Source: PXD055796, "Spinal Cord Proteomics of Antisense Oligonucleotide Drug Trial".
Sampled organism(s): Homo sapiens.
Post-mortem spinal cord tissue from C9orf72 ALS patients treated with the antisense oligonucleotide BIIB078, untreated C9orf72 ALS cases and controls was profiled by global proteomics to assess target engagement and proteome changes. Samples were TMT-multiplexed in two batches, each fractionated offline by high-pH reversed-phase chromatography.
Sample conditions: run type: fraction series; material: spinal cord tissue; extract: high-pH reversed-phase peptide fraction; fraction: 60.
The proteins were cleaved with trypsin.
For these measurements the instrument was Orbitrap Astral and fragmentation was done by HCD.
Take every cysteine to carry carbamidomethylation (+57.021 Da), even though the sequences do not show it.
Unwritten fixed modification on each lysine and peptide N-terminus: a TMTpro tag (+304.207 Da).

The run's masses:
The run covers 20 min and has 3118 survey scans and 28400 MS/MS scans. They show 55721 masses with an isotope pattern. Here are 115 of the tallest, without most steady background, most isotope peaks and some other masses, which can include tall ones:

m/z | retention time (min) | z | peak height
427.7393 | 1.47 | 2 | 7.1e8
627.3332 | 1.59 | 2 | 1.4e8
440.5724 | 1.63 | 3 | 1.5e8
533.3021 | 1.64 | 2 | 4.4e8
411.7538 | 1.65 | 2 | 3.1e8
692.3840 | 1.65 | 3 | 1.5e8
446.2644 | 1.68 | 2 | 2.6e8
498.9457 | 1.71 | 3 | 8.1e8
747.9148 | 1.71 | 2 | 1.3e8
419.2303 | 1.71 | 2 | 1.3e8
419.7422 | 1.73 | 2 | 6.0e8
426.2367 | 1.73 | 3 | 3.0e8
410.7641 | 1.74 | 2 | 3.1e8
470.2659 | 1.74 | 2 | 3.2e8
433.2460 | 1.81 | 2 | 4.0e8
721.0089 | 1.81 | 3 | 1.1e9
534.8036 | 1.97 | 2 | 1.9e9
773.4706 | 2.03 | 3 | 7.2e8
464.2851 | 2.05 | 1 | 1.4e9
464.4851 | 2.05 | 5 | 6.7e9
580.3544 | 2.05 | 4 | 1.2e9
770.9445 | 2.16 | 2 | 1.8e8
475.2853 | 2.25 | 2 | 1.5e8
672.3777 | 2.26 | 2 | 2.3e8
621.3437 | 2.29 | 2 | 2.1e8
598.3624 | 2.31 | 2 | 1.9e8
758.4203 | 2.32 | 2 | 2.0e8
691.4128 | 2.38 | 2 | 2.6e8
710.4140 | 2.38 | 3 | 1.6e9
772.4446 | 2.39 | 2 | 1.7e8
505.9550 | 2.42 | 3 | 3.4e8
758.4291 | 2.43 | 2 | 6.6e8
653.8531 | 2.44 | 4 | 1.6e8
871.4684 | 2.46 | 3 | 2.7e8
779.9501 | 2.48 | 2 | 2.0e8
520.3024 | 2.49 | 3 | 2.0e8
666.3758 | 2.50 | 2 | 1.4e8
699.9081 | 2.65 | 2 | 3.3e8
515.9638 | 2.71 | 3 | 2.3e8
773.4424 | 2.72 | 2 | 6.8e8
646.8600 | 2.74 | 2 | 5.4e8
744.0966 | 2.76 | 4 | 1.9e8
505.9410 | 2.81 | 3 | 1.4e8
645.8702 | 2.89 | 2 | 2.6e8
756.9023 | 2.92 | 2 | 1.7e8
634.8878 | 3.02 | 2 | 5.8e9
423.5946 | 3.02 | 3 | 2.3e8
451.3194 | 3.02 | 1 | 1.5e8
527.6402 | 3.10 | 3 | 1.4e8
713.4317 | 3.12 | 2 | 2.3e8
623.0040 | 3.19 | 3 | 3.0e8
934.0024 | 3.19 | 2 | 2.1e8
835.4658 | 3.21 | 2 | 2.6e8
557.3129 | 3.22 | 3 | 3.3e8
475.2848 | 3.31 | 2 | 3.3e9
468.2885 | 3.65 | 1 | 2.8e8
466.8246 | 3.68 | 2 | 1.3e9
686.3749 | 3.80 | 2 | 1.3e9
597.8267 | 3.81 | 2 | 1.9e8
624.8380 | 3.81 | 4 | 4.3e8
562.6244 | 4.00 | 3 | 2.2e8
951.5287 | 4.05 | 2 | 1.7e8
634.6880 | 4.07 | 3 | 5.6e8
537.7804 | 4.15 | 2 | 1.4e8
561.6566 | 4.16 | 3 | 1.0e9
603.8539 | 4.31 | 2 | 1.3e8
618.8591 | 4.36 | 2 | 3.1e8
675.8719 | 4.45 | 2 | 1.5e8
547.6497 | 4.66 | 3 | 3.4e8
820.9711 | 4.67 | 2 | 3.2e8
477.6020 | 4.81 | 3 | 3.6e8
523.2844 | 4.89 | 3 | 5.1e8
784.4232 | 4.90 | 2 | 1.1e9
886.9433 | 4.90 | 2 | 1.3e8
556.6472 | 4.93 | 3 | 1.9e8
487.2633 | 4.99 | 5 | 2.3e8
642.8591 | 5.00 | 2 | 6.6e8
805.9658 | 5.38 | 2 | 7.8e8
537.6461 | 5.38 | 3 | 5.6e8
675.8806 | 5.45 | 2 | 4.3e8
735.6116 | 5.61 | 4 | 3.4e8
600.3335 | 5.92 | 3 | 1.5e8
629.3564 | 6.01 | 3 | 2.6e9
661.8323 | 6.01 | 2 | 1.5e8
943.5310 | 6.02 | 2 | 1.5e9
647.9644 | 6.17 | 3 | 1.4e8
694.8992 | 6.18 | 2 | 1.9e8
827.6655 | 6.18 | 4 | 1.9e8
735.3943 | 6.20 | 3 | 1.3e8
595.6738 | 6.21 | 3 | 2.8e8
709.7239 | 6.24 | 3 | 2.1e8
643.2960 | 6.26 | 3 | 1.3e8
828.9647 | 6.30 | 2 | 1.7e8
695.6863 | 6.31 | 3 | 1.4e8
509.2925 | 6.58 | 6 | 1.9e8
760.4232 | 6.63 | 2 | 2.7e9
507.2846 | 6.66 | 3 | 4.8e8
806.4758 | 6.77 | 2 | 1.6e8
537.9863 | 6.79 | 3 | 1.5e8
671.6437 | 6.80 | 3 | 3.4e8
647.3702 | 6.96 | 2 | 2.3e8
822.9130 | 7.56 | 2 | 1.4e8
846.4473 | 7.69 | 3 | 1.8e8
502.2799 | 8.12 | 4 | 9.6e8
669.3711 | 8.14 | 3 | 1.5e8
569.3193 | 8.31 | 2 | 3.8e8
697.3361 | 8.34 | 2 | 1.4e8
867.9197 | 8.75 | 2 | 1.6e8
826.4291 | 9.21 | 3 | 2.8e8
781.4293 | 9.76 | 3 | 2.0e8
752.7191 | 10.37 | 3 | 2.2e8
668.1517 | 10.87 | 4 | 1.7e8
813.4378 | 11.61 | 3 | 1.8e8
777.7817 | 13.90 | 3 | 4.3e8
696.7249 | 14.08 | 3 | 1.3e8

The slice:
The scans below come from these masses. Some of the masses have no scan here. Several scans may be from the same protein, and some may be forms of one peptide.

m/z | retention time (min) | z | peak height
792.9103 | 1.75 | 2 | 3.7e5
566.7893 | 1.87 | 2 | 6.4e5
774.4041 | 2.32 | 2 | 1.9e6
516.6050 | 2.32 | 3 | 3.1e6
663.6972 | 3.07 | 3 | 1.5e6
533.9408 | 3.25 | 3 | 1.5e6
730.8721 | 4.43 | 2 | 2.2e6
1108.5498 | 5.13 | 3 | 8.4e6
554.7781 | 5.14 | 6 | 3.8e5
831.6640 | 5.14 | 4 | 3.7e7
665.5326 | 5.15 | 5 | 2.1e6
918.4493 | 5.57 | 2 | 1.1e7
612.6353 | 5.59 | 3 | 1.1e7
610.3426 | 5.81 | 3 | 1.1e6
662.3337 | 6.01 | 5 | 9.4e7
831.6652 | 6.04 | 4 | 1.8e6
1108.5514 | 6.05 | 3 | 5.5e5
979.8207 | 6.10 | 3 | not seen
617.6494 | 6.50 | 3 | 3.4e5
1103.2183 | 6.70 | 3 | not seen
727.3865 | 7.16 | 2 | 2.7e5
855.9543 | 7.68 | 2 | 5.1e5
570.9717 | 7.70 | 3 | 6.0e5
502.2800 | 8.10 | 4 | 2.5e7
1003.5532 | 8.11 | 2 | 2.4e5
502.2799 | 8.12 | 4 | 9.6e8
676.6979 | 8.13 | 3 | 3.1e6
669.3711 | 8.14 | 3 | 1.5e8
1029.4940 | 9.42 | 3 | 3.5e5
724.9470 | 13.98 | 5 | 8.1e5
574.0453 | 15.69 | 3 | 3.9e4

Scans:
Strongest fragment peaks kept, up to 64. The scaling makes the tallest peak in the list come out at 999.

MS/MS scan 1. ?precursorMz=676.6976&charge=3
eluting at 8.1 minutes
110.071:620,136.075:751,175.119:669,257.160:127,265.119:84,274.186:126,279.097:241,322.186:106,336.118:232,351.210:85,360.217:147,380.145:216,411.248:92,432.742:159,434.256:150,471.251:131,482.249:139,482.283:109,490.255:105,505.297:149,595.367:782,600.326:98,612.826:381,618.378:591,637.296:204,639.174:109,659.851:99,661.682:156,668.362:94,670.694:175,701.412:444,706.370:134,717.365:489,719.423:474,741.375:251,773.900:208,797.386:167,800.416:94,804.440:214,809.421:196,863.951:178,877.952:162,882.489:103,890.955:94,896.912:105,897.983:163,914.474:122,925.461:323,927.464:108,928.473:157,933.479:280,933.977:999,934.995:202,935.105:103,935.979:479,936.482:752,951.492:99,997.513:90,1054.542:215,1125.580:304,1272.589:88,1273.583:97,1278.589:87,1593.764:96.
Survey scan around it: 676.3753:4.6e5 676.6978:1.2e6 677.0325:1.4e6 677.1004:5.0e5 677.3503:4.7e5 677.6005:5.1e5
Ion assignments: none
Likeliest peptide: unidentified

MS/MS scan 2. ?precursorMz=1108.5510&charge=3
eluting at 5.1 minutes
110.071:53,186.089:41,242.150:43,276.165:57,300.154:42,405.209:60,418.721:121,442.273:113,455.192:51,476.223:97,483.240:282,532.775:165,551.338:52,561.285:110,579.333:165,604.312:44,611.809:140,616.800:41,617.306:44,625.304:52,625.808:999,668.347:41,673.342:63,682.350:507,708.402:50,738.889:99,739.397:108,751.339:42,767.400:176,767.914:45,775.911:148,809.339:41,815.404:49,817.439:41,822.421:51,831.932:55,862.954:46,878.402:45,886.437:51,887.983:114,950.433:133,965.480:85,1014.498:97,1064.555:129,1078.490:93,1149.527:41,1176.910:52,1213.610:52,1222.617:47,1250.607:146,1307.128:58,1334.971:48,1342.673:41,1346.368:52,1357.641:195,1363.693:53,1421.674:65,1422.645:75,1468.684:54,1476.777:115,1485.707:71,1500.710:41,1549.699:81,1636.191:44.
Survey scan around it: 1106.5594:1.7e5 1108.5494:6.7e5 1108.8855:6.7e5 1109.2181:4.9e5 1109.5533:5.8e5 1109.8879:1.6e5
Ion assignments:
| m/z | ion |
|---|---|
| 625.808 | b8^2+ |
| 682.350 | b9^2+ |
| 483.240 | b5^2+ |
| 1357.641 | y14-64 |
| 767.400 | b11^2+ |
| 532.775 | b6^2+ |
| 579.333 | b2 |
| 1250.607 | b8 |
| 950.433 | y8 |
| 1064.555 | b6 |
| 418.721 | b4^2+ |
| 1476.777 | b10 |
| 887.983 | b13^2+ |
| 442.273 | b1 |
| 561.285 | b7^2+ |
| 739.397 | b10^2+ 13C |
| 738.889 | b10^2+ |
| 1014.498 | y9-64 |
| 1078.490 | y9 |
| 965.480 | b5 |
| 1549.699 | y15 |
| 1485.707 | y15-64 |
| 673.342 | b9-18^2+ |
| 405.209 | y3 |
| 276.165 | y2 |
| 1363.693 | b9 |
| 110.071 | immonium H |
| 551.338 | a2 |
| 822.421 | b12-18^2+ |
| 886.437 | y8-64 |
| 815.404 | y7-64 |
| 1222.617 | a8 |
| 617.306 | b8-18^2+ 13C |
| 604.312 | y5 |
| 242.150 | int. QI |
| 751.339 | y6 |
| 300.154 | int. GEL |
| 1149.527 | y10 |
| 616.800 | b8-18^2+ |
Likeliest peptide: HHQEEVGELLGQIQGSGAAQAQM(+15.99)QAETR
Probability correct: 99%
Source protein: Neurofilament heavy polypeptide (NEFH, P12036)

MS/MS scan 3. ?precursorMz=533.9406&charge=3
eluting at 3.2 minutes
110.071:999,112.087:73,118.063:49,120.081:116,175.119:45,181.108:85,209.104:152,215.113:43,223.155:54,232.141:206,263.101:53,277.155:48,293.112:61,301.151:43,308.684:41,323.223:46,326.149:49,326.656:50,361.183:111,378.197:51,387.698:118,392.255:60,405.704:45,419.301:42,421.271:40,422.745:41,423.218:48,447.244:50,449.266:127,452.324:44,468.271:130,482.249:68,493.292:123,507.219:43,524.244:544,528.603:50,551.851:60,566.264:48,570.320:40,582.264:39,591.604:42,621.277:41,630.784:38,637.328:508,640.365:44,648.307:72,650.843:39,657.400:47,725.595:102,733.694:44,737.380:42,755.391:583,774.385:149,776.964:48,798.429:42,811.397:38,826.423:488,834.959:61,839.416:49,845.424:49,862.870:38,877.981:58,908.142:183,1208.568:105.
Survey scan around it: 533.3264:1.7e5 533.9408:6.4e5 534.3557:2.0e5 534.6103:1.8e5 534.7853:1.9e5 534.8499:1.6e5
Ion assignments:
| m/z | ion |
|---|---|
| 110.071 | immonium H |
| 755.391 | b4 |
| 524.244 | y4 |
| 637.328 | y5 |
| 826.423 | b5 |
| 232.141 | y2 |
| 209.104 | int. AH |
| 774.385 | y6 |
| 493.292 | b2 |
| 387.698 | y6^2+ |
| 120.081 | immonium F |
| 361.183 | y3 |
| 1208.568 | y10 |
| 181.108 | int. AH-28 |
| 112.087 | immonium R-17 |
| 482.249 | b6^2+ |
| 293.112 | int. YE |
| 263.101 | int. FD |
| 845.424 | y7 |
| 423.218 | y7^2+ |
| 277.155 | int. IY |
| 175.119 | y1 |
| 640.365 | b3 |
| 507.219 | y4-17 |
| 215.113 | y2-17 |
| 737.380 | b4-18 |
| 798.429 | a5 |
Likeliest peptide: STFDAHIYEGR
Probability correct: 99%
Source protein: Protein kinase C delta type (PRKCD, Q05655)

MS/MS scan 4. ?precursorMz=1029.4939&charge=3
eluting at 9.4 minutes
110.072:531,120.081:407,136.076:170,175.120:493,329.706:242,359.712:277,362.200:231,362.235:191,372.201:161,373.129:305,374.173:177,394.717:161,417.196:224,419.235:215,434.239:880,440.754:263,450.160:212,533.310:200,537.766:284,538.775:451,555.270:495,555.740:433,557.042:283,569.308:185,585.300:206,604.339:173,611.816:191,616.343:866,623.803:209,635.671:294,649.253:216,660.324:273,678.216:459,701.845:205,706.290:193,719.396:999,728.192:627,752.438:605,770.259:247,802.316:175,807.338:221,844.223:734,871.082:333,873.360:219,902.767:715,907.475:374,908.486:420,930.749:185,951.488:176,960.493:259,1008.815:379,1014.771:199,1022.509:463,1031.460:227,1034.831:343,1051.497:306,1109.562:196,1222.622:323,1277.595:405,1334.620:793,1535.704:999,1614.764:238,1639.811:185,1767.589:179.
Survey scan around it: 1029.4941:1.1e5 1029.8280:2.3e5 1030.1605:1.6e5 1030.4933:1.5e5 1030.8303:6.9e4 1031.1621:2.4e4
Ion assignments:
| m/z | ion |
|---|---|
| 719.396 | b6 |
| 1535.704 | y15 |
| 434.239 | y4 |
| 1334.620 | y13 |
| 175.120 | y1 |
| 1022.509 | b9 |
| 908.486 | b8 13C |
| 1277.595 | y12 |
| 907.475 | b8 |
| 1222.622 | b11 |
| 1051.497 | y10 |
| 417.196 | int. TDSL |
| 533.310 | y5 |
| 362.235 | b1 |
| 604.339 | y6 |
Likeliest peptide: GAGAASSTDSLDTLSNGPEGCMVAVATSR
Probability correct: 90%
Source protein: Neurofilament heavy polypeptide (NEFH, P12036)

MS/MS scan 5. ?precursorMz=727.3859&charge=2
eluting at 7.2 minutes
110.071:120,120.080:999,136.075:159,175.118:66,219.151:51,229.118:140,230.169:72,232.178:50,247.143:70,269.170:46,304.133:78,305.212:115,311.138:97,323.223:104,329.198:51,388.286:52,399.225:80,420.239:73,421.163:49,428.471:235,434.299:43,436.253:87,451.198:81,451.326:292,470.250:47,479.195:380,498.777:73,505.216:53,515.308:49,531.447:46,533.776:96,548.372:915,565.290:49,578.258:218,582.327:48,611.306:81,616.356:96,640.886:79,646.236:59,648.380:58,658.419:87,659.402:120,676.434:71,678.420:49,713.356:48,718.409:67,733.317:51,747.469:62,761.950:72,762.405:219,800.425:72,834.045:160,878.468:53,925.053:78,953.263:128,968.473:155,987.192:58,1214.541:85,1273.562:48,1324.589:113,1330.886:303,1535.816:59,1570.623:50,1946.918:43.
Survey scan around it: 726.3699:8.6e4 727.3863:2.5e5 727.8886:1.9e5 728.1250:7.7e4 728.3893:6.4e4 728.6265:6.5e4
Ion assignments: none
Likeliest peptide: unknown

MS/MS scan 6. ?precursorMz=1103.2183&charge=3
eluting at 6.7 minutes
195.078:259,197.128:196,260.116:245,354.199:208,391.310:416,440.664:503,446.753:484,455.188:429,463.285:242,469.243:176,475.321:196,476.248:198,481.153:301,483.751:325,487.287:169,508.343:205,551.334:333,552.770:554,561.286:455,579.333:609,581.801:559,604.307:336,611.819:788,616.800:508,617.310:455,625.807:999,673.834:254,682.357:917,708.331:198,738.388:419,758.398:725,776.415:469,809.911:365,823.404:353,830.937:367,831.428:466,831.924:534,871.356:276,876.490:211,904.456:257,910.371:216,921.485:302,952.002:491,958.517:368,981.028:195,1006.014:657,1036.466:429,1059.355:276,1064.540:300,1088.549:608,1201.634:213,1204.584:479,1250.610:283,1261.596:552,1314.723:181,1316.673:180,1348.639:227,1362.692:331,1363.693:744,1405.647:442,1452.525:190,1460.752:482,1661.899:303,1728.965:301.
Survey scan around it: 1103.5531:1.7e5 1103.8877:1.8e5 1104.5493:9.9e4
Compared with scan 2, this peptide measures about 16.00 Da lighter. Recurring here: scan 2's b2, b6, b7^2+, b8, b8^2+, b9, b9^2+ and y5.
Ion assignments:
| m/z | ion |
|---|---|
| 625.807 | b8^2+ |
| 682.357 | b9^2+ |
| 1363.693 | b9 |
| 758.398 | b11-18^2+ |
| 579.333 | b2 |
| 552.770 | b7-17^2+ |
| 1261.596 | y12 |
| 831.924 | b12^2+ 13C |
| 616.800 | b8-18^2+ |
| 952.002 | b14^2+ |
| 1204.584 | y11 |
| 831.428 | b12^2+ |
| 561.286 | b7^2+ |
| 1405.647 | y14 |
| 604.307 | y5 |
| 551.334 | a2 |
| 1064.540 | b6 |
| 1250.610 | b8 |
| 673.834 | b9-17^2+ |
| 1348.639 | y13 |
| 354.199 | b3^2+ |
| 476.248 | y4 |
Likeliest peptide: HHQEEVGELLGQIQGSGAAQAQMQAETR
Probability correct: 90%
Source protein: Neurofilament heavy polypeptide (NEFH, P12036)

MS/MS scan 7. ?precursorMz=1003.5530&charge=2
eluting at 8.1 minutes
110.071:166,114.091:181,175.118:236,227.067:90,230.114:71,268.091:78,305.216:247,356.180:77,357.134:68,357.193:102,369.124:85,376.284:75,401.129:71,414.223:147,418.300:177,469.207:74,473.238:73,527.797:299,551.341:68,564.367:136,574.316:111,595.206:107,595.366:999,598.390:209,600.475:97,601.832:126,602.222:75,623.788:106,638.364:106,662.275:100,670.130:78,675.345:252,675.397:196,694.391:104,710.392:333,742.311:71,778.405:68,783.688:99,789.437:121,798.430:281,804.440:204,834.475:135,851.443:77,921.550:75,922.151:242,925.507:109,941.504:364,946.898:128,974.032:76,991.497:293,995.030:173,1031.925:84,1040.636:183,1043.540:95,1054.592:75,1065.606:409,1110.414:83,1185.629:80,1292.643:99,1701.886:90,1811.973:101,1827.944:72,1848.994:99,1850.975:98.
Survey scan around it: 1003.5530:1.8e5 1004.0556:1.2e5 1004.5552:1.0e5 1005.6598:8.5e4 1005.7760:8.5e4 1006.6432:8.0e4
Ion assignments:
| m/z | ion |
|---|---|
| 595.366 | y5 |
| 1065.606 | y9 |
| 941.504 | b5 |
| 710.392 | y6 |
| 798.430 | b11^2+ |
| 305.216 | intact tag |
| 175.118 | y1 |
| 804.440 | b4 |
| 675.397 | b3 |
| 418.300 | b1 |
| 995.030 | precursor-17^2+ |
| 110.071 | immonium H |
| 601.832 | y10^2+ |
| 789.437 | b11-18^2+ |
| 1185.629 | y10-17 |
| 1054.592 | b6 |
Likeliest peptide: LEQEHLLEDIAHVR
Probability correct: 99%
Source protein: Neurofilament heavy polypeptide (NEFH, P12036)

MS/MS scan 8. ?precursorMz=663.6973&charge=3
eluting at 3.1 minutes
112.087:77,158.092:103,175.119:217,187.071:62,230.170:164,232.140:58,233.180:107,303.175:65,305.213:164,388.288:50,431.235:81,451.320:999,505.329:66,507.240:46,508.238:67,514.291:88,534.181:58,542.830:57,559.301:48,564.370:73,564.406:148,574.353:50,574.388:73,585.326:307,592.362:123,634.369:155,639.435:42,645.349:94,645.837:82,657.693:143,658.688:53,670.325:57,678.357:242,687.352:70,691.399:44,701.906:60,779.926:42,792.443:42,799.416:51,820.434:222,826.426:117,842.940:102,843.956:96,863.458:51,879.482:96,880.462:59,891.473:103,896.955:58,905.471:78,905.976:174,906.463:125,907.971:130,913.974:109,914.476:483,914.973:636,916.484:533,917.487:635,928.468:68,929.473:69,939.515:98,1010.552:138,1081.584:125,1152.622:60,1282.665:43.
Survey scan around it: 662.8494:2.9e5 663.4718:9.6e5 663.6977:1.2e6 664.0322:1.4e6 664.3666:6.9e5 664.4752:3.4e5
Ion assignments:
| m/z | ion |
|---|---|
| 585.326 | y11^2+ |
| 678.357 | y13^2+ |
| 820.434 | b5 |
| 175.119 | y1 |
| 305.213 | intact tag |
| 634.369 | b3 |
| 657.693 | precursor-18^3+ |
| 1010.552 | y9-17 |
| 907.971 | b15^2+ |
| 1081.584 | y10-17 |
| 826.426 | y7-17 |
| 158.092 | y1-17 |
| 891.473 | b6 |
| 939.515 | y8-17 |
| 843.956 | b13^2+ |
| 879.482 | b14^2+ |
| 514.291 | y9^2+ |
| 431.235 | y4 |
| 112.087 | immonium R-17 |
| 687.352 | y6 |
| 505.329 | b2 |
| 303.175 | y3 |
| 1152.622 | y11-17 |
| 232.140 | y2 |
| 670.325 | y6-17 |
| 799.416 | y15^2+ |
| 559.301 | y5 |
| 691.399 | b4 |
| 792.443 | a5 |
| 779.926 | b12^2+ |
Likeliest peptide: SLEGEAAALRQQQAGR
Probability correct: 99%
Source protein: Neurofilament heavy polypeptide (NEFH, P12036)

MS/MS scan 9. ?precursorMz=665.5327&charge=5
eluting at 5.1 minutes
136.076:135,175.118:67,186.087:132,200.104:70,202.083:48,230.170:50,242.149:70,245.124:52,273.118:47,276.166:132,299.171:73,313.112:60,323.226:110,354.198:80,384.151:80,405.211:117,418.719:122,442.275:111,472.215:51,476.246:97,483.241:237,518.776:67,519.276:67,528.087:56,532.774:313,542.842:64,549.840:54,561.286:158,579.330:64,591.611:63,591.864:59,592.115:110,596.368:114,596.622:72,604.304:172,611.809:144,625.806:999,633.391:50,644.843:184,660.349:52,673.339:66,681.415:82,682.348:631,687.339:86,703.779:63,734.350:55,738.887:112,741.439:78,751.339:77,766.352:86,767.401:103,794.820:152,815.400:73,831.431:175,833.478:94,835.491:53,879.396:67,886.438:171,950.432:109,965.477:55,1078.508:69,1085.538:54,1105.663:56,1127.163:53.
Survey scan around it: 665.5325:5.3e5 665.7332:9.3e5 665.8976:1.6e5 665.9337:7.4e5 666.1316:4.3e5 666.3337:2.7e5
Same neutral mass as scan 2, at another charge and at about the same time. The peaks in common include scan 2's b9^2+, b10^2+, b11^2+, y2, y3, y5, y6 and y8.
Ion assignments:
| m/z | ion |
|---|---|
| 625.806 | b8^2+ |
| 682.348 | b9^2+ |
| 532.774 | b6^2+ |
| 483.241 | b5^2+ |
| 831.431 | b12^2+ |
| 604.304 | y5 |
| 886.438 | y8-64 |
| 561.286 | b7^2+ |
| 276.166 | y2 |
| 186.087 | int. GQ |
| 418.719 | b4^2+ |
| 405.211 | y3 |
| 738.887 | b10^2+ |
| 442.275 | b1 |
| 950.432 | y8 |
| 767.401 | b11^2+ |
| 476.246 | y4 |
| 687.339 | y6-64 |
| 766.352 | y15-18^2+ |
| 354.198 | b3^2+ |
| 751.339 | y6 |
| 815.400 | y7-64 |
| 299.171 | int. LGQ |
| 200.104 | int. AQ |
| 242.149 | int. QI |
| 175.118 | y1 |
| 879.396 | y7 |
| 673.339 | b9-18^2+ |
| 579.330 | b2 |
| 965.477 | b5 |
| 202.083 | int. GSG |
| 273.118 | int. QGS |
Likeliest peptide: HHQEEVGELLGQIQGSGAAQAQM(+15.99)QAETR
Probability correct: 99%
Source protein: Neurofilament heavy polypeptide (NEFH, P12036)

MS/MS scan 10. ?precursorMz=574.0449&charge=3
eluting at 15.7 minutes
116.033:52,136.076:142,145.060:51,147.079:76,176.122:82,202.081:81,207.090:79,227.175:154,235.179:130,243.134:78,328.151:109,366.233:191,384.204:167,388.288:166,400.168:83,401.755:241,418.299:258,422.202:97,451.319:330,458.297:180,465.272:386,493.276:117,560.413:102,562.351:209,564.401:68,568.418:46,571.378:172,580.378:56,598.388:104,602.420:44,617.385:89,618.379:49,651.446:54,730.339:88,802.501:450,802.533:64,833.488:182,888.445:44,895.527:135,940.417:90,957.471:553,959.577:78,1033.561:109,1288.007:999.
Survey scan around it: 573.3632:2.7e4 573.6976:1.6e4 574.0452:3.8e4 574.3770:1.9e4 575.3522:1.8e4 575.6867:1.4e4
Ion assignments:
| m/z | ion |
|---|---|
| 802.501 | b5 |
| 451.319 | y1 |
| 418.299 | b1 |
| 562.351 | y2-17 |
| 618.379 | b3 |
Likeliest peptide: LEALAILLQK
Probability correct: 90%
Source protein: E1A-binding protein p400 (EP400, Q96L91)

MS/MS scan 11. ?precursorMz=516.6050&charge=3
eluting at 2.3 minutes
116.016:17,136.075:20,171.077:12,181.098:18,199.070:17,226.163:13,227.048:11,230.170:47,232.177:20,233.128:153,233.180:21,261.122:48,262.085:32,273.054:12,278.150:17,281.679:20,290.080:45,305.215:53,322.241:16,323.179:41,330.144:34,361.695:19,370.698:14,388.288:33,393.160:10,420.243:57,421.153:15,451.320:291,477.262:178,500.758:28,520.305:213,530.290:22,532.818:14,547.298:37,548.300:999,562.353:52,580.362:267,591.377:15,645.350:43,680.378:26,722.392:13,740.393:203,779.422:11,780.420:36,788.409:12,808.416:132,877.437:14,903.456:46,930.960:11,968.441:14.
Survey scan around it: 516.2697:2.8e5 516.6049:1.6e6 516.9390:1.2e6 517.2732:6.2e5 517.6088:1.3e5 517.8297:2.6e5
Ion assignments:
| m/z | ion |
|---|---|
| 548.300 | b3 |
| 451.320 | y1 |
| 580.362 | y2 |
| 520.305 | a3 |
| 740.393 | y3 |
| 477.262 | b2 |
| 233.128 | int. PY-28 |
| 808.416 | b5 |
| 420.243 | b1 |
| 305.215 | intact tag |
| 562.353 | y2-18 |
| 261.122 | int. PY |
| 903.456 | y4 |
| 290.080 | int. CE |
| 645.350 | b4 |
| 780.420 | a5 |
| 262.085 | int. CE-28 |
| 500.758 | y5^2+ |
| 530.290 | b3-18 |
| 281.679 | y2-18^2+ |
| 136.075 | immonium Y |
| 361.695 | y3-18^2+ |
| 421.153 | int. PYC |
| 370.698 | y3^2+ |
| 968.441 | b6 |
| 226.163 | y1^2+ |
Likeliest peptide: DGAPYCEK
Probability correct: 99%
Source protein: Actin-binding LIM protein 1 (ABLIM1, O14639)

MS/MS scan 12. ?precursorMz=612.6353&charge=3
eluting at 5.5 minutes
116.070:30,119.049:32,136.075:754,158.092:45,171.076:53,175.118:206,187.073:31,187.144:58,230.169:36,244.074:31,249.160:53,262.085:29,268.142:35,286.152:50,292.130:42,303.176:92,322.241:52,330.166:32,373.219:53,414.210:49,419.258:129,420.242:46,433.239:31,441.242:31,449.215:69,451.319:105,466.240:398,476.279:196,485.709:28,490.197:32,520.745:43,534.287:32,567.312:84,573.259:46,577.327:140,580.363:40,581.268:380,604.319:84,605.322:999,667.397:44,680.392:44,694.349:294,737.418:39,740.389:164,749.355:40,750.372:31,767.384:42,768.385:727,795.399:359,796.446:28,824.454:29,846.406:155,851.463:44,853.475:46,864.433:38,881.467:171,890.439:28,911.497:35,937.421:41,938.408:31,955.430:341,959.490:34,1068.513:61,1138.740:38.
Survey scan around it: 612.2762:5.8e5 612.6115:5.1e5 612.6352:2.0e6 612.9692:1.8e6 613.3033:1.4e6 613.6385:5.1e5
Ion assignments:
| m/z | ion |
|---|---|
| 605.322 | b3 |
| 136.075 | immonium Y |
| 768.385 | b4 |
| 466.240 | y3 |
| 581.268 | y4 |
| 795.399 | y6 |
| 955.430 | y7 |
| 694.349 | y5 |
| 175.118 | y1 |
| 476.279 | b2 |
| 881.467 | b5 |
| 740.389 | a4 |
| 577.327 | a3 |
| 419.258 | b1 |
| 303.176 | y2 |
| 449.215 | y3-17 |
| 1068.513 | y8 |
| 286.152 | y2-17 |
| 853.475 | a5 |
| 158.092 | y1-17 |
| 292.130 | int. YQ |
| 937.421 | y7-18 |
| 490.197 | int. CTLD |
| 330.166 | int. TLD |
| 244.074 | int. CT-18 |
| 187.073 | int. GE |
| 750.372 | b4-18 |
| 938.408 | y7-17 |
| 262.085 | int. CT |
Likeliest peptide: NGEYLCTLDYQR
Probability correct: 99%
Source protein: Actin-binding LIM protein 1 (ABLIM1, O14639)

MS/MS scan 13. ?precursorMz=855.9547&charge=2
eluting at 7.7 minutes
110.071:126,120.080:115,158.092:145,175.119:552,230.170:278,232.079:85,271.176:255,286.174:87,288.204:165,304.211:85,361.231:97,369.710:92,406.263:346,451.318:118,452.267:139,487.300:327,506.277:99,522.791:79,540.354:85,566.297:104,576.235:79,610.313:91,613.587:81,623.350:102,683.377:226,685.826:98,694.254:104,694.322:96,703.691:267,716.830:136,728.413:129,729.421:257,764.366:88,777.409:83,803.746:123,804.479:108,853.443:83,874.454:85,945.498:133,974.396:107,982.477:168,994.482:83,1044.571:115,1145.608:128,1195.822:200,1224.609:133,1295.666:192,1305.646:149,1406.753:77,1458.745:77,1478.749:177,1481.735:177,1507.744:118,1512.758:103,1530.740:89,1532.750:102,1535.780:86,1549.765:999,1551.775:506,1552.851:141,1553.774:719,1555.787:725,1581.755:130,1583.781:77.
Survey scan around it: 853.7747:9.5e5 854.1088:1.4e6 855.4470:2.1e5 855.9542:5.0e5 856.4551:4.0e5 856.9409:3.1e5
Ion assignments:
| m/z | ion |
|---|---|
| 175.119 | y1 |
| 406.263 | b1 |
| 487.300 | y4 |
| 729.421 | y6 |
| 271.176 | y2-17 |
| 1295.666 | b9 |
| 982.477 | b6 |
| 288.204 | y2 |
| 1305.646 | y11 |
| 158.092 | y1-17 |
| 1224.609 | b8 |
| 945.498 | y8 |
| 1145.608 | y10 |
| 1044.571 | y9 |
| 566.297 | b2 |
| 853.443 | b5 |
| 522.791 | y9^2+ |
Likeliest peptide: TCTVSELEAQLR
Probability correct: 99%
Source protein: Golgin subfamily A member 4 (GOLGA4, Q13439)

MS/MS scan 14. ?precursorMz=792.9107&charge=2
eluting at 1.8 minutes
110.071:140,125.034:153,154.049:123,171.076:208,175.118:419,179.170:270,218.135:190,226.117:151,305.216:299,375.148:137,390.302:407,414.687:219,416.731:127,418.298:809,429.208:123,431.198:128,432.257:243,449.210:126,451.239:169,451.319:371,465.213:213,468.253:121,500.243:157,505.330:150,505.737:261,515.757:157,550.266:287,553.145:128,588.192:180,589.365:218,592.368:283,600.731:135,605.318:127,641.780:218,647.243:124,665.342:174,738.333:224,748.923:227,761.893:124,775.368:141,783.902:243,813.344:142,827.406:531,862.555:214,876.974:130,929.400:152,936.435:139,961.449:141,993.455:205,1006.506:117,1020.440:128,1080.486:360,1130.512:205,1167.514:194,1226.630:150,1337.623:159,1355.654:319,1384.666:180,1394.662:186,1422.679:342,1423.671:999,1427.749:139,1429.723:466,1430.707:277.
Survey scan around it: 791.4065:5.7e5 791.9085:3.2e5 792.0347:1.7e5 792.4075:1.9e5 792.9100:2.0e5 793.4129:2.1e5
Ion assignments:
| m/z | ion |
|---|---|
| 418.298 | b1 |
| 175.118 | y1 |
| 390.302 | a1 |
| 1080.486 | y12 |
| 305.216 | intact tag |
| 592.368 | b3 |
| 783.902 | precursor-18^2+ |
| 432.257 | y4 |
| 993.455 | y11 |
| 1167.514 | y13 |
| 505.330 | b2 |
| 936.435 | y10 |
| 1006.506 | b9-18 |
Likeliest peptide: LSSGGGSSSETVGR
Probability correct: 90%
Source protein: Rho guanine nucleotide exchange factor 17 (ARHGEF17, Q96PE2)

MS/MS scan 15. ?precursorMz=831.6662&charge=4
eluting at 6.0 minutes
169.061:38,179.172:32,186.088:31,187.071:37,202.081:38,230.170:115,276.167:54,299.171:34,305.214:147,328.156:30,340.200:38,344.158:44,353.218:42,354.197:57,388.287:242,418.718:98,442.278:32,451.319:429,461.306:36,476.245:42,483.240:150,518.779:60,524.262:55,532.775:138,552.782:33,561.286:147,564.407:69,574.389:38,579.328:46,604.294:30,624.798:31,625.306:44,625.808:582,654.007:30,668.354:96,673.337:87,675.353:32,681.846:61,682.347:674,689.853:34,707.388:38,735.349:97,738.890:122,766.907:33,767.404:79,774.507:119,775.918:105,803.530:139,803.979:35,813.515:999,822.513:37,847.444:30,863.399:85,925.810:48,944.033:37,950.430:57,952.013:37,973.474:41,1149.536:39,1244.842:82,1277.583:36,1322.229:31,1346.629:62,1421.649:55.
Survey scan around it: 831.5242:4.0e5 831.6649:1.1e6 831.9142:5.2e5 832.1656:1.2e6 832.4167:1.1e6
Same neutral mass as scan 2, in a different charge state. Shared peaks include scan 2's b7^2+, b8^2+, b9^2+, b10^2+, b11^2+, y2, y8 and y10.
Ion assignments:
| m/z | ion |
|---|---|
| 682.347 | b9^2+ |
| 625.808 | b8^2+ |
| 483.240 | b5^2+ |
| 561.286 | b7^2+ |
| 305.214 | intact tag |
| 532.775 | b6^2+ |
| 738.890 | b10^2+ |
| 418.718 | b4^2+ |
| 673.337 | b9-18^2+ |
| 767.404 | b11^2+ |
| 1346.629 | y13-18 |
| 950.430 | y8 |
| 354.197 | b3^2+ |
| 1421.649 | y14 |
| 524.262 | b6-17^2+ |
| 276.167 | y2 |
| 579.328 | b2 |
| 476.245 | y4 |
| 1149.536 | y10 |
| 202.081 | int. GSG |
| 169.061 | int. GE-18 |
| 707.388 | b3 |
| 952.013 | b14^2+ |
| 187.071 | int. GE |
| 1277.583 | y12 |
| 299.171 | int. LGQ |
| 442.278 | b1 |
| 186.088 | int. GQ |
| 654.007 | b15^3+ |
| 604.294 | y5 |
Likeliest peptide: HHQEEVGELLGQIQGSGAAQAQM(+15.99)QAETR
Probability correct: 99%
Source protein: Neurofilament heavy polypeptide (NEFH, P12036)

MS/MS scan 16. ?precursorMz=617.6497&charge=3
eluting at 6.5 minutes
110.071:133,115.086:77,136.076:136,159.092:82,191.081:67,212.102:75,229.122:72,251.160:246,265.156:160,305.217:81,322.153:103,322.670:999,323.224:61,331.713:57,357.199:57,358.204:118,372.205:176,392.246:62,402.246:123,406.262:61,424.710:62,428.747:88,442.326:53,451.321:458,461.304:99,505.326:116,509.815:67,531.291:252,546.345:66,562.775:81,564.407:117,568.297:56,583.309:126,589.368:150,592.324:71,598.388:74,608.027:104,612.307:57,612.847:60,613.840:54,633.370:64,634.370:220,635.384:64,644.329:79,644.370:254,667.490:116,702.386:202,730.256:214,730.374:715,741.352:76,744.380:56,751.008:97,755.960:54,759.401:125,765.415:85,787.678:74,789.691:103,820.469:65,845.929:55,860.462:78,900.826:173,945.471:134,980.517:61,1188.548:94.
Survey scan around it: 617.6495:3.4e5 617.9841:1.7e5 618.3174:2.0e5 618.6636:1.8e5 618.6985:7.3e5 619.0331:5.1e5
Ion assignments:
| m/z | ion |
|---|---|
| 322.670 | b3^2+ |
| 644.370 | y6 |
| 531.291 | y5 |
| 372.205 | b4^2+ |
| 265.156 | b2^2+ |
| 136.076 | immonium Y |
| 945.471 | y8 |
| 110.071 | immonium H |
| 759.401 | y7 |
| 402.246 | y4 |
| 159.092 | immonium W |
| 305.217 | intact tag |
| 644.329 | b3 |
| 392.246 | b1 |
Likeliest peptide: SHDVYWDIEGAVR
Probability correct: 99%
Source protein: GPI-anchor transamidase component PIGS (PIGS, Q96S52)

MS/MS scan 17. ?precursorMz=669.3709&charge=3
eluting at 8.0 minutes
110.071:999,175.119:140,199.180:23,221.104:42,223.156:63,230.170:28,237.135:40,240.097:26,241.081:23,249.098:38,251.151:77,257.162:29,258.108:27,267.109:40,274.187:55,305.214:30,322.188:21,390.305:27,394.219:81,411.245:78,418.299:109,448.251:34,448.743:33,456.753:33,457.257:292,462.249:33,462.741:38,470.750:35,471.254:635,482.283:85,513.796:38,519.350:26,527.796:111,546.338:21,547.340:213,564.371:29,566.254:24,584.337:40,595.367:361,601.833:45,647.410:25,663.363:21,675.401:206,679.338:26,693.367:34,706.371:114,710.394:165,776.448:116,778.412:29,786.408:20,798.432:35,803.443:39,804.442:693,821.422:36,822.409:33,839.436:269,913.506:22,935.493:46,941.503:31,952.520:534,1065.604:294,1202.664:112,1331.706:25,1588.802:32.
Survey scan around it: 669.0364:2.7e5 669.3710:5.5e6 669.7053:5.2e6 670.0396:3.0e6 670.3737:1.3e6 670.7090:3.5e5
The same neutral mass as scan 7, in a different charge state and at about the same time. Recurring here: that scan's b4, b5, b11^2+, y1, y5, y6, y9 and y10^2+.
Ion assignments:
| m/z | ion |
|---|---|
| 110.071 | immonium H |
| 804.442 | b4 |
| 471.254 | b5^2+ |
| 952.520 | y8 |
| 595.367 | y5 |
| 1065.604 | y9 |
| 839.436 | y7 |
| 547.340 | b2 |
| 675.401 | b3 |
| 710.394 | y6 |
| 175.119 | y1 |
| 776.448 | a4 |
| 706.371 | b9^2+ |
| 1202.664 | y10 |
| 527.796 | b6^2+ |
| 418.299 | b1 |
| 482.283 | y4 |
| 394.219 | y3-17 |
| 411.245 | y3 |
| 251.151 | int. HL |
| 223.156 | int. HL-28 |
| 274.187 | y2 |
| 935.493 | y8-17 |
| 601.833 | y10^2+ |
| 237.135 | int. HV |
| 267.109 | int. EH |
| 584.337 | b7^2+ |
| 249.098 | int. EH-18 |
| 462.741 | b5-17^2+ |
| 821.422 | y7-18 |
| 798.432 | b11^2+ |
| 693.367 | y6-17 |
| 462.249 | b5-18^2+ |
| 822.409 | y7-17 |
| 1588.802 | y13 |
| 941.503 | b5 |
| 305.214 | intact tag |
| 257.162 | y2-17 |
| 258.108 | int. EQ |
| 390.305 | a1 |
| 240.097 | int. EQ-18 |
| 519.350 | a2 |
| 647.410 | a3 |
| 1331.706 | y11 |
| 913.506 | a5 |
| 663.363 | precursor-18^3+ |
| 322.188 | int. IAH |
Likeliest peptide: LEQEHLLEDIAHVR
Probability correct: 99%
Source protein: Neurofilament heavy polypeptide (NEFH, P12036)

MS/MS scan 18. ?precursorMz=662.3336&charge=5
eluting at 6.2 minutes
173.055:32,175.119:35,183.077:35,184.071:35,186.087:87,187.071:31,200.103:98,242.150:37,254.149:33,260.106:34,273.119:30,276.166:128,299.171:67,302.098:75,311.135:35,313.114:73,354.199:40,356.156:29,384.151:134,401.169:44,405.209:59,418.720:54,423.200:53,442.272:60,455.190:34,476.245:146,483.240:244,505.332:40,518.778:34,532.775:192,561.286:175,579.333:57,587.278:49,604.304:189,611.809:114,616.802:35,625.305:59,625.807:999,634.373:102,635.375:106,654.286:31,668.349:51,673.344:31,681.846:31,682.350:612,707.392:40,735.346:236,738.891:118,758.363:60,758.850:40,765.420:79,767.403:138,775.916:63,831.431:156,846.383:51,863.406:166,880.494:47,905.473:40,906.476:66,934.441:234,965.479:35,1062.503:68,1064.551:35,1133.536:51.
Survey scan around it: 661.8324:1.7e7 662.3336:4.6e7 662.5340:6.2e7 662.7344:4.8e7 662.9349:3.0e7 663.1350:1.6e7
Same neutral mass as scan 6, at another charge. Recurring here: scan 6's b3^2+, b6, b7^2+, b8^2+, b9^2+, b12^2+, y4 and y5.
Ion assignments:
| m/z | ion |
|---|---|
| 625.807 | b8^2+ |
| 682.350 | b9^2+ |
| 483.240 | b5^2+ |
| 735.346 | y6 |
| 934.441 | y8 |
| 532.775 | b6^2+ |
| 604.304 | y5 |
| 561.286 | b7^2+ |
| 863.406 | y7 |
| 831.431 | b12^2+ |
| 476.245 | y4 |
| 767.403 | b11^2+ |
| 276.166 | y2 |
| 738.891 | b10^2+ |
| 200.103 | int. AQ |
| 186.087 | int. GQ |
| 1062.503 | y9 |
| 299.171 | int. LGQ |
| 442.272 | b1 |
| 405.209 | y3 |
| 579.333 | b2 |
| 418.720 | b4^2+ |
| 423.200 | y7-18^2+ |
| 1133.536 | y10 |
| 846.383 | y7-17 |
| 587.278 | y5-17 |
| 758.850 | y15-17^2+ |
| 354.199 | b3^2+ |
| 707.392 | b3 |
| 242.150 | int. QI |
| 1064.551 | b6 |
| 616.802 | b8-18^2+ |
| 175.119 | y1 |
| 965.479 | b5 |
| 260.106 | int. QM |
| 187.071 | int. GE |
| 673.344 | b9-18^2+ |
| 273.119 | int. QGS |
Likeliest peptide: HHQEEVGELLGQIQGSGAAQAQMQAETR
Probability correct: 99%
Source protein: Neurofilament heavy polypeptide (NEFH, P12036)

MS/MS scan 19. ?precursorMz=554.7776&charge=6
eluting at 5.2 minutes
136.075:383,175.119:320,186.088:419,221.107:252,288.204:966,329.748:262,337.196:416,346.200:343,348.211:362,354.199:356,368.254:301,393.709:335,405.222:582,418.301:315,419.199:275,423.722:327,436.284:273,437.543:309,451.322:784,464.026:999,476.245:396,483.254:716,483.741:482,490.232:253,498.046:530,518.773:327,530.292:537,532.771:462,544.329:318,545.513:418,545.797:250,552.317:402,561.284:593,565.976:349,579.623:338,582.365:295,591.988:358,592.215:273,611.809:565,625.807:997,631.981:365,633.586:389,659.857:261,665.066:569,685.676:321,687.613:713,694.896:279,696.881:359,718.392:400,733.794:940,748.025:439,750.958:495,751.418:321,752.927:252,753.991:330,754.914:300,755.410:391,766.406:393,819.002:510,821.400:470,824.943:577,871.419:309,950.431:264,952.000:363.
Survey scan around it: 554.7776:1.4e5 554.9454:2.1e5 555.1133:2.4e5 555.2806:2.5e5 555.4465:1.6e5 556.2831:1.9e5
The same neutral mass as scan 9, in a different charge state and at about the same time. Shared peaks include that scan's b3^2+, b6^2+, b7^2+, b8^2+, y1, y4 and y8.
Ion assignments:
| m/z | ion |
|---|---|
| 625.807 | b8^2+ |
| 561.284 | b7^2+ |
| 532.771 | b6^2+ |
| 476.245 | y4 |
| 952.000 | b14^2+ |
| 354.199 | b3^2+ |
| 175.119 | y1 |
| 950.431 | y8 |
Likeliest peptide: HHQEEVGELLGQIQGSGAAQAQM(+15.99)QAETR
Probability correct: 90%
Source protein: Neurofilament heavy polypeptide (NEFH, P12036)

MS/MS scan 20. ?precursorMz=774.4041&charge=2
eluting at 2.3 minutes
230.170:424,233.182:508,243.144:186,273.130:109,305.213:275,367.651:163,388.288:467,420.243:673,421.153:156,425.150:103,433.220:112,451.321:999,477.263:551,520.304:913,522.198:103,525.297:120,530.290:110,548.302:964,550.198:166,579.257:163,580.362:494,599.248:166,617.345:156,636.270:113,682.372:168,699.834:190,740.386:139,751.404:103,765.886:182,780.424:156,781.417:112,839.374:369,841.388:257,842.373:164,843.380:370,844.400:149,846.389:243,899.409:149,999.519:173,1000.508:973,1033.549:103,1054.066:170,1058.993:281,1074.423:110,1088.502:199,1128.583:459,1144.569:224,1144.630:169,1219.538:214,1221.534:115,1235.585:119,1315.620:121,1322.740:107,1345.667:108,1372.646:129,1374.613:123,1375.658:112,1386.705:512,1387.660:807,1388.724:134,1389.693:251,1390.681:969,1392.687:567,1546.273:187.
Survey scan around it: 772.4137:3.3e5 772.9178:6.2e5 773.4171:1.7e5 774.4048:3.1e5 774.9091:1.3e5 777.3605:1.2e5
Same neutral mass as scan 11, at another charge and at about the same time. Recurring here: that scan's b1, b2, b3, y1, y2 and y3.
Ion assignments:
| m/z | ion |
|---|---|
| 451.321 | y1 |
| 1000.508 | y5 |
| 548.302 | b3 |
| 520.304 | a3 |
| 420.243 | b1 |
| 477.263 | b2 |
| 580.362 | y2 |
| 1128.583 | y7 |
| 305.213 | intact tag |
| 765.886 | precursor-17^2+ |
| 550.198 | int. PYCE |
| 421.153 | int. PYC |
| 740.386 | y3 |
| 530.290 | b3-18 |
Likeliest peptide: DGAPYCEK
Probability correct: 99%
Source protein: Actin-binding LIM protein 1 (ABLIM1, O14639)

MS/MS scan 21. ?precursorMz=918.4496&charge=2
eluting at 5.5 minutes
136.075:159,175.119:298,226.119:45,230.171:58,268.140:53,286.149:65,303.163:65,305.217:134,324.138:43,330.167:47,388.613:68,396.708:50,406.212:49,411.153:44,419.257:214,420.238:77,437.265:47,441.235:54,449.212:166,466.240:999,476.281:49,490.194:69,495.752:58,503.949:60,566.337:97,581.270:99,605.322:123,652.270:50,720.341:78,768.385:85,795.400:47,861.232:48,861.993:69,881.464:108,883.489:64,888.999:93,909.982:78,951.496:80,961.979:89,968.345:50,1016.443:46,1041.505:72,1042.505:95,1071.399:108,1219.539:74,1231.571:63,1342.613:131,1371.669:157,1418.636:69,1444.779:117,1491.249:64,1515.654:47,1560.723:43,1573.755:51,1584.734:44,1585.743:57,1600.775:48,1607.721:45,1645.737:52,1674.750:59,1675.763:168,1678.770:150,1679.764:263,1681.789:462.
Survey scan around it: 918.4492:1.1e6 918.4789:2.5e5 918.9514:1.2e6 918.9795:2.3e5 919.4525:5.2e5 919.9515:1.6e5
The same neutral mass as scan 12, at another charge and at about the same time. Recurring here: that scan's b2, b3, b4, b5, y1, y3, y4 and y6.
Ion assignments:
| m/z | ion |
|---|---|
| 466.240 | y3 |
| 175.119 | y1 |
| 419.257 | b1 |
| 449.212 | y3-17 |
| 136.075 | immonium Y |
| 305.217 | intact tag |
| 1342.613 | y10-18 |
| 605.322 | b3 |
| 881.464 | b5 |
| 581.270 | y4 |
| 768.385 | b4 |
| 1041.505 | b6 |
| 490.194 | int. CTLD |
| 286.149 | y2-17 |
| 1231.571 | y9 |
| 476.281 | b2 |
| 795.400 | y6 |
| 330.167 | int. TLD |
Likeliest peptide: NGEYLCTLDYQR
Probability correct: 99%
Source protein: Actin-binding LIM protein 1 (ABLIM1, O14639)

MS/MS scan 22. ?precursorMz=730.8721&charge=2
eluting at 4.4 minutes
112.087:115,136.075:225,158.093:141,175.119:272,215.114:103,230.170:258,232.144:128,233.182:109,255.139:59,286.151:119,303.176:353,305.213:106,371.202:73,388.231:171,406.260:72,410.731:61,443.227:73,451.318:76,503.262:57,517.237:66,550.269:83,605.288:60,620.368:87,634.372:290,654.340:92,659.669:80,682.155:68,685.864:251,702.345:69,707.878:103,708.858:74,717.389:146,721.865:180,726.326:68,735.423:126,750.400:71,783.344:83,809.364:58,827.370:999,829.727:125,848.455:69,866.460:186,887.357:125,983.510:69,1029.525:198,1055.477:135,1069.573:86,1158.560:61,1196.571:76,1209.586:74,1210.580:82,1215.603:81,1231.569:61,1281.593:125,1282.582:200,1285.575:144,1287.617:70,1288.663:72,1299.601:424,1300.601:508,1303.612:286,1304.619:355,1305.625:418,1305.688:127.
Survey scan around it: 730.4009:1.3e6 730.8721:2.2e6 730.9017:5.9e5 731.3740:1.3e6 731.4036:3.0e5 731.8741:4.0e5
Ion assignments:
| m/z | ion |
|---|---|
| 827.370 | y7 |
| 303.176 | y3 |
| 634.372 | b3 |
| 175.119 | y1 |
| 136.075 | immonium Y |
| 1029.525 | b6 |
| 866.460 | b5 |
| 721.865 | precursor-18^2+ |
| 158.093 | y1-17 |
| 1055.477 | y9 |
| 232.144 | y2 |
| 735.423 | b4 |
| 286.151 | y3-17 |
| 112.087 | immonium R-17 |
| 305.213 | intact tag |
| 215.114 | y2-17 |
| 406.260 | b1 |
| 848.455 | b5-18 |
| 726.326 | y6 |
| 1158.560 | b7 |
| 809.364 | y7-18 |
Likeliest peptide: TLDTMYEAGR
Probability correct: 99%
Source protein: Transmembrane channel-like protein 6 (TMC6, Q7Z403)

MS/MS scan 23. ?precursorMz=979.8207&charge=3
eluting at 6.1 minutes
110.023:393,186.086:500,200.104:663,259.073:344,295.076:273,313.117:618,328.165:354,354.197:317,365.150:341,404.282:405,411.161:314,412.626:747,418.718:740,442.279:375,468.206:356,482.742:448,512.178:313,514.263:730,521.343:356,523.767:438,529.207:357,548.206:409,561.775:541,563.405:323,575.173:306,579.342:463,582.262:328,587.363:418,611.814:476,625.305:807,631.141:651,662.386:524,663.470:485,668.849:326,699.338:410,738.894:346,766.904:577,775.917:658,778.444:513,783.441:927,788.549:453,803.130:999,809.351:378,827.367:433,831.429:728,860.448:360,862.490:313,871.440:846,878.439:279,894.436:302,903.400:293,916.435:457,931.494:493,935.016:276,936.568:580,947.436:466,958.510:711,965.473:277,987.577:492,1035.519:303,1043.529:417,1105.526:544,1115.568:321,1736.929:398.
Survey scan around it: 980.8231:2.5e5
Against scan 9, the neutral mass is about 386.19 Da lighter. Shared peaks include that scan's b1, b2, b3^2+, b4^2+, b5, b10^2+ and b12^2+. Shifted by that mass: scan 9's y6 to 365.150 (y3 here).
Ion assignments:
| m/z | ion |
|---|---|
| 418.718 | b4^2+ |
| 831.429 | b12^2+ |
| 200.104 | y2-18 |
| 579.342 | b2 |
| 523.767 | b6-18^2+ |
| 1043.529 | b17-18^2+ |
| 699.338 | y7-64 |
| 442.279 | b1 |
| 738.894 | b10^2+ |
| 365.150 | y3 |
| 354.197 | b3^2+ |
| 965.473 | b5 |
Likeliest peptide: HHQEEVGELLGQIQGSGAAQAQM(+15.99)QA
Probability correct: 80%
Competing matches: another sequence or form, 20%
Source protein: Neurofilament heavy polypeptide (NEFH, P12036), if the peptide is right

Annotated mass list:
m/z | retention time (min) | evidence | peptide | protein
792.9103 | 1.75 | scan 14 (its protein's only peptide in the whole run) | LSSGGGSSSETVGR | ARHGEF17 (rests on one peptide)
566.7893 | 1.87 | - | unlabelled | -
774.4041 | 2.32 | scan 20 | DGAPYCEK | ABLIM1
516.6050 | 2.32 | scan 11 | DGAPYCEK | ABLIM1
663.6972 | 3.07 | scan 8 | SLEGEAAALRQQQAGR | NEFH
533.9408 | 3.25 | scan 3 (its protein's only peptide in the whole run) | STFDAHIYEGR | PRKCD (rests on one peptide)
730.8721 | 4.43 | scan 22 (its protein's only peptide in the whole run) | TLDTMYEAGR | TMC6 (rests on one peptide)
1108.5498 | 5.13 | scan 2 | HHQEEVGELLGQIQGSGAAQAQM(+15.99)QAETR | NEFH
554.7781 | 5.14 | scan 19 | HHQEEVGELLGQIQGSGAAQAQM(+15.99)QAETR | NEFH
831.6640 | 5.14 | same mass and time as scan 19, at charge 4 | HHQEEVGELLGQIQGSGAAQAQM(+15.99)QAETR | NEFH
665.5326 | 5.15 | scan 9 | HHQEEVGELLGQIQGSGAAQAQM(+15.99)QAETR | NEFH
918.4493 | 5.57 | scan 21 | NGEYLCTLDYQR | ABLIM1
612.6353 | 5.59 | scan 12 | NGEYLCTLDYQR | ABLIM1
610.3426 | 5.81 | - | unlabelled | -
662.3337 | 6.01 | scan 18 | HHQEEVGELLGQIQGSGAAQAQMQAETR | NEFH
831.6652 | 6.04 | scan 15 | HHQEEVGELLGQIQGSGAAQAQM(+15.99)QAETR | NEFH
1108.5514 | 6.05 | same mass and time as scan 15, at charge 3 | HHQEEVGELLGQIQGSGAAQAQM(+15.99)QAETR | NEFH
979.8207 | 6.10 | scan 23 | HHQEEVGELLGQIQGSGAAQAQM(+15.99)QA (uncertain) | NEFH, if the peptide is right
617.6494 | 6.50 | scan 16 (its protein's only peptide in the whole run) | SHDVYWDIEGAVR | PIGS (rests on one peptide)
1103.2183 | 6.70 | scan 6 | HHQEEVGELLGQIQGSGAAQAQMQAETR | NEFH
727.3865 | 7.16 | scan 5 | unlabelled | -
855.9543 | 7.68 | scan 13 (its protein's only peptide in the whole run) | TCTVSELEAQLR | GOLGA4 (rests on one peptide)
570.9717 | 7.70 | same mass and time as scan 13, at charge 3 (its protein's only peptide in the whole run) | TCTVSELEAQLR | GOLGA4 (rests on one peptide)
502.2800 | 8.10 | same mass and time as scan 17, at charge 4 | LEQEHLLEDIAHVR | NEFH
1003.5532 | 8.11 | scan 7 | LEQEHLLEDIAHVR | NEFH
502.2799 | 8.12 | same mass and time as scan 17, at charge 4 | LEQEHLLEDIAHVR | NEFH
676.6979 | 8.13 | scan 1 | unlabelled | -
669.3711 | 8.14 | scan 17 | LEQEHLLEDIAHVR | NEFH
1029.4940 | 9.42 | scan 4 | GAGAASSTDSLDTLSNGPEGCMVAVATSR | NEFH
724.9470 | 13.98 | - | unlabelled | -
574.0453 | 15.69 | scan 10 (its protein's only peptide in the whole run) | LEALAILLQK | EP400 (rests on one peptide)

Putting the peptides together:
- Scans 2, 4, 6, 7, 8, 9, 15, 17, 18 and 19: 4 peptides of Neurofilament heavy polypeptide (NEFH, P12036). These scans cover residues 67-95, 124-139, 169-182 and 233-260 of its 1020 residues. Scan 23 may belong here too.
- Scans 11, 12, 20 and 21: 2 peptides of Actin-binding LIM protein 1 (ABLIM1, O14639). These scans cover residues 141-152 and 268-275 of its 778 residues.